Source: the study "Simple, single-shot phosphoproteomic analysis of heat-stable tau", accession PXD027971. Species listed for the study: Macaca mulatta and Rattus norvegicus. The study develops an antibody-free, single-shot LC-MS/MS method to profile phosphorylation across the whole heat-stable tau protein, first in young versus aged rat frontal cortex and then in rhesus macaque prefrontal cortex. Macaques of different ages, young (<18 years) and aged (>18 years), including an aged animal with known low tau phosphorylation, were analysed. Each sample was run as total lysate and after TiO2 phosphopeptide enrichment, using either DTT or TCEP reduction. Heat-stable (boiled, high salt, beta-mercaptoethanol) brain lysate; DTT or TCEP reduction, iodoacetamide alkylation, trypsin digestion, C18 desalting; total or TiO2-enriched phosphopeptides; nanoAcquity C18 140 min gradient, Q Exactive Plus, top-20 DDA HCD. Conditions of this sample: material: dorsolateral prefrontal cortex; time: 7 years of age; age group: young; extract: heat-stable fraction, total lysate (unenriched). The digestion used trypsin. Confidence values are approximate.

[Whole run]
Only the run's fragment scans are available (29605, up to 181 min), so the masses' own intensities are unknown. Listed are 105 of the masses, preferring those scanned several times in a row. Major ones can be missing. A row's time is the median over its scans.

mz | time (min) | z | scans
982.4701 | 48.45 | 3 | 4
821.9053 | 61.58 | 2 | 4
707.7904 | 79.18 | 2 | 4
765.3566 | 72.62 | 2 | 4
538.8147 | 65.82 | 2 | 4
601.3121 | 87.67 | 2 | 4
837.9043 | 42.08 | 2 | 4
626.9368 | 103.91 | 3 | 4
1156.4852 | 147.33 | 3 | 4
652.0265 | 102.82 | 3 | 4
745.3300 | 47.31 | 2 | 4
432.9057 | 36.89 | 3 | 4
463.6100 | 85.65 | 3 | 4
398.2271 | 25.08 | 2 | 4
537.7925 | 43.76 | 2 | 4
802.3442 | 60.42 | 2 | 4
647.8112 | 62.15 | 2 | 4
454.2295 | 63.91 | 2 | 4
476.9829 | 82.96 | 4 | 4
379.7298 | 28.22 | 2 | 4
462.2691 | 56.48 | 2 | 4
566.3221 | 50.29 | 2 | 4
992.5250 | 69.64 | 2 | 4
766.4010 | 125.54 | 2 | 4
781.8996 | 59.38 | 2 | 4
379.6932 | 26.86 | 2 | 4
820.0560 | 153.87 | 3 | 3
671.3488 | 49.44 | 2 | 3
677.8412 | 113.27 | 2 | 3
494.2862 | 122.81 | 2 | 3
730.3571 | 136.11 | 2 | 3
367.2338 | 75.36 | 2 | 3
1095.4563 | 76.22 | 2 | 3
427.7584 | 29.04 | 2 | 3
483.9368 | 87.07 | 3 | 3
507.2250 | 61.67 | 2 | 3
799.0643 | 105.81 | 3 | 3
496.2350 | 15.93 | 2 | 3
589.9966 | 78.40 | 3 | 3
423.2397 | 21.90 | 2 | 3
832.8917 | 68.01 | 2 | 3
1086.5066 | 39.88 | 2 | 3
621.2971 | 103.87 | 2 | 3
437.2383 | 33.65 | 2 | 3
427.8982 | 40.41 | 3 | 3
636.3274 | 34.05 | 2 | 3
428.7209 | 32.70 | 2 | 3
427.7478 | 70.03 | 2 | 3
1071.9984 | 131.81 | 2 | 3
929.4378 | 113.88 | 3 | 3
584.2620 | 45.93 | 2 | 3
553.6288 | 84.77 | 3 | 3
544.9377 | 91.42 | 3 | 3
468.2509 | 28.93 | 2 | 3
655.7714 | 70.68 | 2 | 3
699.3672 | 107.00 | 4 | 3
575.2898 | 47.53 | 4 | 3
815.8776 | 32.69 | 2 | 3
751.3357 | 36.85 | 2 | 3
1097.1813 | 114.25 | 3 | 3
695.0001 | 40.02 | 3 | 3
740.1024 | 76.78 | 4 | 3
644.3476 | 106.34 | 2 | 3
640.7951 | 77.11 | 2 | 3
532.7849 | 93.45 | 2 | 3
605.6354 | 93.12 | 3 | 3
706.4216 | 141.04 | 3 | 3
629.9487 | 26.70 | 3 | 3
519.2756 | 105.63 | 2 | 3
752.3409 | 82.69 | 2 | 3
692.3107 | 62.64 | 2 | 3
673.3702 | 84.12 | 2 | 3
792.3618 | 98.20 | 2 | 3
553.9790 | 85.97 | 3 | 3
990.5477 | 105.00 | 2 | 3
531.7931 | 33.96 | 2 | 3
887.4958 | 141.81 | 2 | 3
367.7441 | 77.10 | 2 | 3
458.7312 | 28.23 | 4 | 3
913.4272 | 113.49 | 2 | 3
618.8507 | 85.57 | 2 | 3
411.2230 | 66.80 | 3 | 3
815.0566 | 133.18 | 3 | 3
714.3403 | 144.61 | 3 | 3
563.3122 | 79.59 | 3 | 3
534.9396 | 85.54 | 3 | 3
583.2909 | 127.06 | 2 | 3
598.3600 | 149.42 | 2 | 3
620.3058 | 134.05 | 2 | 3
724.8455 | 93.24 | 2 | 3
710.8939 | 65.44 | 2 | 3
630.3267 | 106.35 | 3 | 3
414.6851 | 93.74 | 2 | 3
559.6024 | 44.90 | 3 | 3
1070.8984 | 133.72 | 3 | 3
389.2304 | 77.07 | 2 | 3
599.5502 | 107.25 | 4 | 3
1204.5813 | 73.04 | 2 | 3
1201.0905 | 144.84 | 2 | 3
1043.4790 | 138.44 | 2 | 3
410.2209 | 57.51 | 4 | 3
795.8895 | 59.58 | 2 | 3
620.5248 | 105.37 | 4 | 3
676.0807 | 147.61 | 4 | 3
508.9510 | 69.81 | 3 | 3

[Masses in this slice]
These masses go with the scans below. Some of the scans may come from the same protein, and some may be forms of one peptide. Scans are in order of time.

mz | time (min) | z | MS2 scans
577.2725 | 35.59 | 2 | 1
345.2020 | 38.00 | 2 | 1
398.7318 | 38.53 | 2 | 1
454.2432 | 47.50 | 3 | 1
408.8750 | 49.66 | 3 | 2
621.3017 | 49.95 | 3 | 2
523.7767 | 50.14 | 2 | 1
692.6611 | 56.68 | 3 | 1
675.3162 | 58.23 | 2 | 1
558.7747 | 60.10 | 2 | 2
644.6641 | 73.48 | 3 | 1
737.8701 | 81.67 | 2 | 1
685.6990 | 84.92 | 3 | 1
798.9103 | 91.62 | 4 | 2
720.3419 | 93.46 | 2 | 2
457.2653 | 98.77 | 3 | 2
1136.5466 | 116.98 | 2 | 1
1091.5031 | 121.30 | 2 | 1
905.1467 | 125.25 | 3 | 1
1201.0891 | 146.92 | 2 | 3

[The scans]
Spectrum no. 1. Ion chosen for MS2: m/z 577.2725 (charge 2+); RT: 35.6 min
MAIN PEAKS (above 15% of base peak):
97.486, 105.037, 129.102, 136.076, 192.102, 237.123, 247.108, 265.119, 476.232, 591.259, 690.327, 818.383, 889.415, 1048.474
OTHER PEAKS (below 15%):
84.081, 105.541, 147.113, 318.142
Sequence: YTAQVDAEEK (confidence 0.99)
Source protein: ATP synthase peripheral stalk subunit d, mitochondrial (ATP5PD, F6PTU2)
Labelled peaks:
m/z 84.081: imm(K-NH3)
m/z 129.102: y1-H2O
m/z 136.076: imm(Y)
m/z 147.113: y1
m/z 237.123: a2
m/z 247.108: b2-H2O
m/z 265.119: b2
m/z 318.142: b3-H2O
m/z 476.232: y4
m/z 591.259: y5
m/z 690.327: y6
m/z 818.383: y7
m/z 889.415: y8

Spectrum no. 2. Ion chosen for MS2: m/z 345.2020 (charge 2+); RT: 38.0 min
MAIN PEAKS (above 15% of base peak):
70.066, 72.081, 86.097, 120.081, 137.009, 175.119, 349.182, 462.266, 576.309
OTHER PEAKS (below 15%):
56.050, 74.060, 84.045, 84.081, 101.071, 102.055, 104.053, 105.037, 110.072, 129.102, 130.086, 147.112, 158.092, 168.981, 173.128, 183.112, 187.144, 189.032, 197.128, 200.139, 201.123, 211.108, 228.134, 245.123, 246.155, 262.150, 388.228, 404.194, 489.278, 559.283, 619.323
Sequence: no reliable match

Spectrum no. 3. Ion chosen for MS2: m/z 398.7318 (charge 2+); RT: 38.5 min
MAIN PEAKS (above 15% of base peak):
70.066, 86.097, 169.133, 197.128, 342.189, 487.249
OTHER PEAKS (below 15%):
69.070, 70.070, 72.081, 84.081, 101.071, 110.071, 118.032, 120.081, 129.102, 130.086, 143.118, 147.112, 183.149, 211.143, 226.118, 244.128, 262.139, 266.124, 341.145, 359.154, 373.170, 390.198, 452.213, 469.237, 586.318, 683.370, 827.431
Sequence: IPVPQDK (confidence 0.99)
Source protein: ATP synthase peripheral stalk subunit d, mitochondrial (ATP5PD, F6PTU2)
Labelled peaks:
m/z 70.066: imm(P)
m/z 72.081: imm(V)
m/z 84.081: imm(K-NH3)
m/z 86.097: imm(L/I)
m/z 101.071: imm(Q)
m/z 129.102: y1-H2O
m/z 130.086: y1-NH3
m/z 147.112: y1
m/z 169.133: internal PV-CO
m/z 183.149: a2
m/z 197.128: internal PV
m/z 211.143: b2
m/z 226.118: internal PQ
m/z 244.128: y4(2+)
m/z 262.139: y2
m/z 341.145: internal PQD
m/z 342.189: y6(2+)
m/z 373.170: y3-NH3
m/z 390.198: y3
m/z 469.237: y4-H2O
m/z 487.249: y4
m/z 586.318: y5
m/z 683.370: y6

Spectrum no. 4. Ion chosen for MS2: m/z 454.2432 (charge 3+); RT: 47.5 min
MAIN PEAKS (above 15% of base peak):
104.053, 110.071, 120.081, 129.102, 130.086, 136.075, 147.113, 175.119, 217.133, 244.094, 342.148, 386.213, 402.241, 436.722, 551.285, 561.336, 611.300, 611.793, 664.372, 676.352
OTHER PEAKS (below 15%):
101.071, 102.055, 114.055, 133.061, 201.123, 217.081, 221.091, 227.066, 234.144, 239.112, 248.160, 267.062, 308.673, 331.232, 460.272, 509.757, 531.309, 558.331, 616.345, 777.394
Sequence: THSKPLS[Phospho]PLTAK with an M+1 precursor (confidence 0.30) or AMRSNLEVEIAK (confidence 0.25)
Source protein: Inner nuclear membrane protein Man1 (LEMD3, F7CQM6), if the peptide is right
Labelled peaks (top candidate):
m/z 110.071: imm(H)
m/z 129.102: y1-H2O
m/z 130.086: y1-NH3
m/z 147.113: y1
m/z 201.123: y2-NH3
m/z 239.112: b2
m/z 551.285: b5
m/z 664.372: b6

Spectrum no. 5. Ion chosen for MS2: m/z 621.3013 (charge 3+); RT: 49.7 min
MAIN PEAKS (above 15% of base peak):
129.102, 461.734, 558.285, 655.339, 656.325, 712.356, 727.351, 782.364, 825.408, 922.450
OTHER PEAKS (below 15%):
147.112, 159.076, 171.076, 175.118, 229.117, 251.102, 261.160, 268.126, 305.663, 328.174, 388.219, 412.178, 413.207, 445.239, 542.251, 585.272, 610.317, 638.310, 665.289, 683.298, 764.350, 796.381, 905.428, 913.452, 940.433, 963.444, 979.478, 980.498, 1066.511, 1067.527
Sequence: unknown

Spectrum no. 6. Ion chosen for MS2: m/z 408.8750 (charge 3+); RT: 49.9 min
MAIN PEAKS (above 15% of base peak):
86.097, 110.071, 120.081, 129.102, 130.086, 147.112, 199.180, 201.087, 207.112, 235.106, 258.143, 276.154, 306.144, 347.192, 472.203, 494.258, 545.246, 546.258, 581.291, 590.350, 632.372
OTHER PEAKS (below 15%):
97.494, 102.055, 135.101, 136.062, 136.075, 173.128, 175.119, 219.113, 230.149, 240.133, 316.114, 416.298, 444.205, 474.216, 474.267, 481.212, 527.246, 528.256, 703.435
Sequence: TKEDAVSFAEK (confidence 0.99)
Source protein: NADH dehydrogenase [ubiquinone] iron-sulfur protein 4, mitochondrial (EGK_16476, A0A8J8XAH3)
Labelled peaks:
m/z 102.055: imm(E)
m/z 120.081: imm(F)
m/z 129.102: y1-H2O
m/z 130.086: y1-NH3
m/z 147.112: y1
m/z 201.087: internal AE
m/z 207.112: internal SF-CO
m/z 219.113: internal FA
m/z 230.149: b2
m/z 235.106: internal SF
m/z 258.143: y2-H2O
m/z 276.154: y2
m/z 306.144: internal SFA
m/z 316.114: internal EDA
m/z 347.192: y3
m/z 444.205: internal KEDA
m/z 474.216: b4
m/z 494.258: y4
m/z 527.246: b5-H2O
m/z 581.291: y5

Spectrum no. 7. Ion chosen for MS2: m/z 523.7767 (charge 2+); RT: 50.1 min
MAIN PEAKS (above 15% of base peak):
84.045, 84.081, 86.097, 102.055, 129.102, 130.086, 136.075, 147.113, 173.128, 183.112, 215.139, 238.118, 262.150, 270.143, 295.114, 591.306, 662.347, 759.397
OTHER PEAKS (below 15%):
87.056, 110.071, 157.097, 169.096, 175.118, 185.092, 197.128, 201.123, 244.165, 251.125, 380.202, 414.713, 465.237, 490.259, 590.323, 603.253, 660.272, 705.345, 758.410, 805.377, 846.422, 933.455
Sequence: SLSPSKGENK (confidence 0.80)
Source protein: Membrane-associated guanylate kinase, WW and PDZ domain-containing protein 3 (MAGI3, F7DWC1), if the peptide is right
Labelled peaks:
m/z 84.045: imm(E-H2O)
m/z 84.081: imm(K-NH3)
m/z 86.097: imm(L/I)
m/z 87.056: imm(N)
m/z 102.055: imm(E)
m/z 129.102: y1-H2O
m/z 130.086: y1-NH3
m/z 147.113: y1
m/z 173.128: a2
m/z 183.112: b2-H2O
m/z 201.123: b2
m/z 270.143: b3-H2O
m/z 380.202: y7(2+)
m/z 414.713: y8-H2O(2+)
m/z 662.347: y6
m/z 759.397: y7
m/z 846.422: y8

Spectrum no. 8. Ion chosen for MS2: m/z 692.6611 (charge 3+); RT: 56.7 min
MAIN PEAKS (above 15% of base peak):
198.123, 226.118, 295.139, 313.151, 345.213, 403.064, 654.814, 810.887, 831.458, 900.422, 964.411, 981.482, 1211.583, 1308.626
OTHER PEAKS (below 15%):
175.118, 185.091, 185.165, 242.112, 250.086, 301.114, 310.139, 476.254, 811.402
Sequence: ETPQPSQPPDVSAHEMPTK (confidence 0.90)
Source protein: FHA domain-containing protein (EGK_18602, G7MWJ0)
Labelled peaks:
m/z 185.091: internal PS
m/z 198.123: internal PQ-CO
m/z 226.118: internal PQ
m/z 295.139: internal QPS-H2O
m/z 310.139: b3-H2O
m/z 313.151: internal QPS
m/z 345.213: y3
m/z 476.254: y4
m/z 654.814: y12(2+)
m/z 810.887: y15(2+)
m/z 900.422: y8
m/z 981.482: y9-H2O
m/z 1308.626: y12

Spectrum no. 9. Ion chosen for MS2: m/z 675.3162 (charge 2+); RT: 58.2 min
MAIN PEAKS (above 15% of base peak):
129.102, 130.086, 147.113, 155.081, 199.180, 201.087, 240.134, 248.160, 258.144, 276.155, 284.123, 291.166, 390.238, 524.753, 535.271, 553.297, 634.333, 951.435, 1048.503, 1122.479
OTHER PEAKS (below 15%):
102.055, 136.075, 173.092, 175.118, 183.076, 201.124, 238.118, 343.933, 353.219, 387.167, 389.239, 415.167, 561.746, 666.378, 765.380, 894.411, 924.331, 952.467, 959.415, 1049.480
Sequence: EATPGEMVSAETK (confidence 0.99)
Source protein: FHA domain-containing protein (EGK_18602, G7MWJ0)
Labelled peaks:
m/z 102.055: a1
m/z 129.102: y1-H2O
m/z 130.086: y1-NH3
m/z 147.113: y1
m/z 155.081: internal PG
m/z 173.092: a2
m/z 183.076: b2-H2O
m/z 201.087: b2
m/z 240.134: internal VSA-H2O
m/z 248.160: y2
m/z 258.144: internal VSA
m/z 284.123: b3-H2O
m/z 524.753: y10(2+)
m/z 535.271: y5
m/z 634.333: y6
m/z 765.380: y7
m/z 951.435: y9
m/z 1048.503: y10

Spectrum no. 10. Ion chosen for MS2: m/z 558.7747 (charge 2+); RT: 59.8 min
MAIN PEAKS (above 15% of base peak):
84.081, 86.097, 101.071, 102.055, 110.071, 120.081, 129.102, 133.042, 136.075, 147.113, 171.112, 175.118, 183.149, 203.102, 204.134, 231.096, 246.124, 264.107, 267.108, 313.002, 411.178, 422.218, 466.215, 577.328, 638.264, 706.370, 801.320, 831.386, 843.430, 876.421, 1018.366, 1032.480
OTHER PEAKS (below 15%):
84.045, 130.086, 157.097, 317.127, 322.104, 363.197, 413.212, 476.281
Sequence: SWHETLTSR (confidence 0.99)
Source protein: ATP synthase peripheral stalk subunit d, mitochondrial (ATP5PD, F6PTU2)
Labelled peaks:
m/z 84.045: imm(E-H2O)
m/z 86.097: imm(L/I)
m/z 102.055: imm(E)
m/z 110.071: imm(H)
m/z 175.118: y1
m/z 203.102: internal ET-CO
m/z 231.096: internal ET
m/z 246.124: a2
m/z 267.108: internal HE
m/z 363.197: y3
m/z 411.178: b3
m/z 413.212: y7-H2O(2+)
m/z 422.218: y7(2+)
m/z 476.281: y4
m/z 577.328: y5
m/z 706.370: y6
m/z 843.430: y7
Apparently also in the isolation window: VGC[Carbamidomethyl]YGDMMGK, charge 2, m/z 559.23; its peaks: y1 147.113, b2 157.097, y2 204.134, b3 317.127, y4 466.215, y6 638.264, y7 801.320

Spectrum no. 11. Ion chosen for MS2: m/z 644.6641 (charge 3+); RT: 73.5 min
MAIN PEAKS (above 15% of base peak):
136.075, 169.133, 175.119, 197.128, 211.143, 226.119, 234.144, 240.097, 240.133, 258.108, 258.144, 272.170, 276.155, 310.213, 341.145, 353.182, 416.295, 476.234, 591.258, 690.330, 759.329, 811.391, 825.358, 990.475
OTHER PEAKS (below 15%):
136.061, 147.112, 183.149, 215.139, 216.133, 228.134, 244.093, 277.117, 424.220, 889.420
Sequence: IPVPQDKYTAQVDAEEK with an M+1 precursor (confidence 0.99)
Source protein: ATP synthase peripheral stalk subunit d, mitochondrial (ATP5PD, F6PTU2)
Labelled peaks:
m/z 136.075: imm(Y)
m/z 147.112: y1
m/z 169.133: internal PV-CO
m/z 183.149: a2
m/z 197.128: internal PV
m/z 211.143: b2
m/z 226.119: internal PQ
m/z 228.134: internal QV
m/z 244.093: internal QD
m/z 258.144: y2-H2O
m/z 276.155: y2
m/z 310.213: b3
m/z 341.145: internal PQD
m/z 476.234: y4
m/z 591.258: y5
m/z 690.330: y6
m/z 811.391: y14(2+)
m/z 889.420: y8
m/z 990.475: y9

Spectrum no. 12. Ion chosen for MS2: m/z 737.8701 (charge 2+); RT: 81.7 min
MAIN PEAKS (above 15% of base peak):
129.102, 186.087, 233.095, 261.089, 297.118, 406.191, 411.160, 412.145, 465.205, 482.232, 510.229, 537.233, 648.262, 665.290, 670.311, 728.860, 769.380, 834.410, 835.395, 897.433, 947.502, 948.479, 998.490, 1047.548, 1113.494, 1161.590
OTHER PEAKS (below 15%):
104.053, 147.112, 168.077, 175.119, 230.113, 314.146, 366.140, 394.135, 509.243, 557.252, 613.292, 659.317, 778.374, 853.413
Sequence: not identified
Some peaks fit a peptide that may have been co-isolated: MELERPGGNEVTQVGSTSYR, charge 3, m/z 737.35; its peaks: y1 175.119, b2 261.089, y5 613.292, b5 659.317, y6 670.311, y7 769.380, y9 998.490, b10 1113.494

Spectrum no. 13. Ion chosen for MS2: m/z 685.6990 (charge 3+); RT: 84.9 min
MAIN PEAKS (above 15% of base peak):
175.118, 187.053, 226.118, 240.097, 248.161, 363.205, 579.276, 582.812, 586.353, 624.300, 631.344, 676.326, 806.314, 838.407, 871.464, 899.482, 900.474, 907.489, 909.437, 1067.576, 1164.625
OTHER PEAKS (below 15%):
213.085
Sequence: GTSPVGPPTPPPAPTDPQLTK (confidence 0.90)
Source protein: FHA domain-containing protein (EGK_18602, G7MWJ0)
Labelled peaks:
m/z 213.085: internal DP
m/z 226.118: internal PQ
m/z 248.161: y2
m/z 363.205: internal PPPA
m/z 579.276: internal PPAPTD
m/z 582.812: y11(2+)
m/z 586.353: y5
m/z 631.344: y12(2+)
m/z 899.482: y8
m/z 1067.576: y10
m/z 1164.625: y11

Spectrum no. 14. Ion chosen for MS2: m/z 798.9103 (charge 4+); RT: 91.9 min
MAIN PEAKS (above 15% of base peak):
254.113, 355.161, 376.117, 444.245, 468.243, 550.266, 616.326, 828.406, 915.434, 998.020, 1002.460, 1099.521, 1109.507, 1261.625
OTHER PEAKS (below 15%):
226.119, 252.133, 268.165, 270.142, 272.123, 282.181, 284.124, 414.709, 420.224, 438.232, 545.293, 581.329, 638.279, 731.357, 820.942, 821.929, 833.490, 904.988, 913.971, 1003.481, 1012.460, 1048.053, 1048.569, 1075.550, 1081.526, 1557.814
Sequence: ADPALLNN[Deamidated]HSNLKPAPTAPAVPSSPDATPEAK (confidence 0.40) or ADPALLN[Deamidated]NHSNLKPAPTAPAVPSSPDATPEAK (confidence 0.35) or ADPALLNNHSN[Deamidated]LKPAPTAPAVPSSPDATPEAK (confidence 0.25)
Source protein: BM88 antigen (EGK_05829, A0A8J8Y4J7)
Labelled peaks (top candidate):
m/z 252.133: internal APT-H2O
m/z 254.113: internal PSS-H2O
m/z 268.165: internal PAV
m/z 270.142: internal APT
m/z 272.123: internal PSS
m/z 282.181: internal PAL
m/z 284.124: b3
m/z 355.161: b4
m/z 414.709: y8(2+)
m/z 438.232: internal PAPTA
m/z 444.245: y4
m/z 468.243: b5
m/z 545.293: y5
m/z 550.266: y11(2+)
m/z 581.329: b6
m/z 616.326: y6
m/z 731.357: y7
m/z 828.406: y8
m/z 913.971: b18(2+)
m/z 915.434: y9
m/z 998.020: b20(2+)
m/z 1002.460: y10
m/z 1081.526: y11-H2O
m/z 1099.521: y11
m/z 1261.625: b12
m/z 1557.814: b15

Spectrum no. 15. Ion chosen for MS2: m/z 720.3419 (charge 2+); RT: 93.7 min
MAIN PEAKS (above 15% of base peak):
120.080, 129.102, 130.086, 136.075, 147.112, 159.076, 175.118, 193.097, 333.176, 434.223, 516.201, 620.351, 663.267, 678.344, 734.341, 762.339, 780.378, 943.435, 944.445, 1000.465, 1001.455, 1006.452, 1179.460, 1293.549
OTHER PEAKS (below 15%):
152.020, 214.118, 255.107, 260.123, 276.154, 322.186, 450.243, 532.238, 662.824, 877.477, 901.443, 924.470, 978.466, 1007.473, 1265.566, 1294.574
Sequence: DREDFVPFTGEK (confidence 0.99)
Source protein: Tropomodulin 2 (TMOD2, A0A1D5QAZ4)
Labelled peaks:
m/z 120.080: imm(F)
m/z 129.102: y1-H2O
m/z 130.086: y1-NH3
m/z 147.112: y1
m/z 159.076: internal TG
m/z 255.107: b2-NH3
m/z 276.154: y2
m/z 333.176: y3
m/z 434.223: y4
m/z 516.201: b4
m/z 532.238: internal PFTGE
m/z 662.824: y11(2+)
m/z 663.267: b5
m/z 678.344: y6
m/z 734.341: a6
m/z 762.339: b6
m/z 924.470: y8
m/z 978.466: a8
m/z 1006.452: b8
m/z 1265.566: a11
m/z 1293.549: b11

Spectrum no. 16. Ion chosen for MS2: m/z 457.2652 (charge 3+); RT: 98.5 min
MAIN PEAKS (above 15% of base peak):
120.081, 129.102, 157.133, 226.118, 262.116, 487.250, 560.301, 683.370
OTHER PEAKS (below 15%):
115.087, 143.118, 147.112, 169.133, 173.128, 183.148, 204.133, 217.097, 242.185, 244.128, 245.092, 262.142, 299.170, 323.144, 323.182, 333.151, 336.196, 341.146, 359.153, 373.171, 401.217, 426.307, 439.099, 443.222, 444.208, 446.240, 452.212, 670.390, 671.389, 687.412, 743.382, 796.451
Compared with scan 3, this peptide measures about 573.32 Da heavier. Shared peaks include that scan's y1, y2, y4, y4(2+) and y6.
Sequence: FNALKIPVPQDK (confidence 0.99)
Source protein: ATP synthase peripheral stalk subunit d, mitochondrial (ATP5PD, F6PTU2)
Labelled peaks:
m/z 120.081: imm(F)
m/z 129.102: y1-H2O
m/z 147.112: y1
m/z 226.118: internal PQ
m/z 242.185: internal LK
m/z 244.128: y4(2+)
m/z 245.092: b2-NH3
m/z 262.116: b2
m/z 262.142: y2
m/z 299.170: internal NAL
m/z 333.151: b3
m/z 341.146: internal PQD
m/z 373.171: y3-NH3
m/z 426.307: internal ALKI
m/z 446.240: b4
m/z 487.250: y4
m/z 670.390: b6-NH3
m/z 683.370: y6
m/z 687.412: b6
m/z 796.451: y7

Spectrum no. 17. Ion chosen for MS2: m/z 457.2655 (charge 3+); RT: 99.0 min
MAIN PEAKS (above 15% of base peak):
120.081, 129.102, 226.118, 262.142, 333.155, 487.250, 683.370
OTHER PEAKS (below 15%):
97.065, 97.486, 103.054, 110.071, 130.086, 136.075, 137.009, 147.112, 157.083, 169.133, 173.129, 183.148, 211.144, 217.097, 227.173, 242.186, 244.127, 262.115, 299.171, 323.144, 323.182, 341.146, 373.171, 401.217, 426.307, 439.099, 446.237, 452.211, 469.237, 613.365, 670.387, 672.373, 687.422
Same precursor as scan 16. The peaks in common include scan 16's b3, b4, b6, y1, y2, y4, y4(2+) and y6.
Sequence: FNALKIPVPQDK (confidence 0.99)
Source protein: ATP synthase peripheral stalk subunit d, mitochondrial (ATP5PD, F6PTU2)
Labelled peaks:
m/z 120.081: imm(F)
m/z 129.102: y1-H2O
m/z 130.086: y1-NH3
m/z 147.112: y1
m/z 183.148: internal IP-CO
m/z 211.144: internal IP
m/z 226.118: internal PQ
m/z 242.186: internal LK
m/z 244.127: y4(2+)
m/z 262.115: b2
m/z 262.142: y2
m/z 299.171: internal NAL
m/z 333.155: b3
m/z 341.146: internal PQD
m/z 373.171: y3-NH3
m/z 426.307: internal ALKI
m/z 446.237: b4
m/z 469.237: y4-H2O
m/z 487.250: y4
m/z 670.387: b6-NH3
m/z 683.370: y6
m/z 687.422: b6

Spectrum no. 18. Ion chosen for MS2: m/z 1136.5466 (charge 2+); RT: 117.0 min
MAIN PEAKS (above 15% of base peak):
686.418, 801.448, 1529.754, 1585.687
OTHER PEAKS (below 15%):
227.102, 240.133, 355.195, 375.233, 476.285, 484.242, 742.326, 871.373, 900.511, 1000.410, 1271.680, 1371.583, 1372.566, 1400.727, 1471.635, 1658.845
Sequence: SGDPKEEEEEELVDPLTTVR (confidence 0.90)
Source protein: Cytochrome b-c1 complex subunit 6, mitochondrial (Uqcrh, Q5M9I5, Rattus norvegicus)
Labelled peaks:
m/z 355.195: internal PKE
m/z 375.233: y3
m/z 476.285: y4
m/z 484.242: internal PKEE
m/z 686.418: y6
m/z 742.326: internal PKEEEE
m/z 801.448: y7
m/z 900.511: y8
m/z 1271.680: y11
m/z 1372.566: b12
m/z 1400.727: y12
m/z 1471.635: b13
m/z 1529.754: y13

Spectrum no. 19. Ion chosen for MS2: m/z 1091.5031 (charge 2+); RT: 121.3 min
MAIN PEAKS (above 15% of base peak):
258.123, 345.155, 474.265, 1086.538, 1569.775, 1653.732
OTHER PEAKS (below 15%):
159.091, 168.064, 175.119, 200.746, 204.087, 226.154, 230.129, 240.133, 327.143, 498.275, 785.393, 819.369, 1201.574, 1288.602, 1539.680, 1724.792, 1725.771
Sequence: WASLADSYSDPGLTEDGLER (confidence 0.99)
Source protein: FHA domain-containing protein (EGK_18602, G7MWJ0)
Labelled peaks:
m/z 159.091: imm(W)
m/z 175.119: y1
m/z 230.129: a2
m/z 258.123: b2
m/z 327.143: b3-H2O
m/z 345.155: b3
m/z 474.265: y4
m/z 819.369: y7
m/z 1086.538: y10
m/z 1201.574: y11
m/z 1288.602: y12
m/z 1653.732: y15
m/z 1724.792: y16

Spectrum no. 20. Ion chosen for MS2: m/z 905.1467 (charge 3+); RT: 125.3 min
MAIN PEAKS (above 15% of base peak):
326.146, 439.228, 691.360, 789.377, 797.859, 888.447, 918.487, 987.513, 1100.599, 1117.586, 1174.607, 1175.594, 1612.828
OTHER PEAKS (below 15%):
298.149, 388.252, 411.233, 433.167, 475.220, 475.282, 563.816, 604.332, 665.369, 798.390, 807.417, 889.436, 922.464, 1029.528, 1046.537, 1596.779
Sequence: unassigned

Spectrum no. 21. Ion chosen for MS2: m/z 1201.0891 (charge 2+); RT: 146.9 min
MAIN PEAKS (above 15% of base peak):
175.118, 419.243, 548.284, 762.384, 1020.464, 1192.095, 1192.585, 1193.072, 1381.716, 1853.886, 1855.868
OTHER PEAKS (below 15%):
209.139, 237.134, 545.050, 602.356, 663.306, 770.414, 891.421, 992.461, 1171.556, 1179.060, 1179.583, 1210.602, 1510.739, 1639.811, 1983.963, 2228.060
Sequence: no confident match

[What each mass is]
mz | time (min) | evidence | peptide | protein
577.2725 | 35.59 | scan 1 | YTAQVDAEEK | ATP5PD
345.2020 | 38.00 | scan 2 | unknown | -
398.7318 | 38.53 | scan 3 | IPVPQDK | ATP5PD
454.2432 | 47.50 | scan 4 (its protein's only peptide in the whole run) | THSKPLS[Phospho]PLTAK with an M+1 precursor (only a guess) | LEMD3, if the peptide is right (rests on one peptide)
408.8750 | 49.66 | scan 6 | TKEDAVSFAEK | NADH dehydrogenase [ubiquinone] iron-sulfur protein 4, mitochondrial (A0A8J8XAH3)
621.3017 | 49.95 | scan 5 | unknown | -
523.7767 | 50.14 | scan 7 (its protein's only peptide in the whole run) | SLSPSKGENK (uncertain) | MAGI3, if the peptide is right (rests on one peptide)
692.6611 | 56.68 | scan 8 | ETPQPSQPPDVSAHEMPTK | FHA domain-containing protein (G7MWJ0)
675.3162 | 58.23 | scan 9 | EATPGEMVSAETK | FHA domain-containing protein (G7MWJ0)
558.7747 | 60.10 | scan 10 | SWHETLTSR | ATP5PD
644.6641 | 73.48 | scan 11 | IPVPQDKYTAQVDAEEK with an M+1 precursor | ATP5PD
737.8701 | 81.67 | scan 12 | unknown | -
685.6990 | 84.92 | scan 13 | GTSPVGPPTPPPAPTDPQLTK | FHA domain-containing protein (G7MWJ0)
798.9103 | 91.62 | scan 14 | ADPALLNN[Deamidated]HSNLKPAPTAPAVPSSPDATPEAK (site uncertain) | BM88 antigen (A0A8J8Y4J7)
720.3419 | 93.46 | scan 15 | DREDFVPFTGEK | TMOD2
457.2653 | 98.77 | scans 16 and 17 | FNALKIPVPQDK | ATP5PD
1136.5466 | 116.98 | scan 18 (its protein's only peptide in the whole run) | SGDPKEEEEEELVDPLTTVR | Uqcrh (rests on one peptide)
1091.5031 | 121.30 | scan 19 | WASLADSYSDPGLTEDGLER | FHA domain-containing protein (G7MWJ0)
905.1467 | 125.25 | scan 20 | unknown | -
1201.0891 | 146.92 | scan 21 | unknown | -

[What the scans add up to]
- Scans 1, 3, 10, 11, 16 and 17: 5 peptides of ATP synthase peripheral stalk subunit d, mitochondrial (ATP5PD, F6PTU2). These scans cover residues 33-41 and 74-95 of its 161 residues.
- Scans 8, 9, 13 and 19: 4 peptides of FHA domain-containing protein (EGK_18602, G7MWJ0). These scans cover residues 233-251, 302-314, 535-555 and 666-685 of its 1590 residues.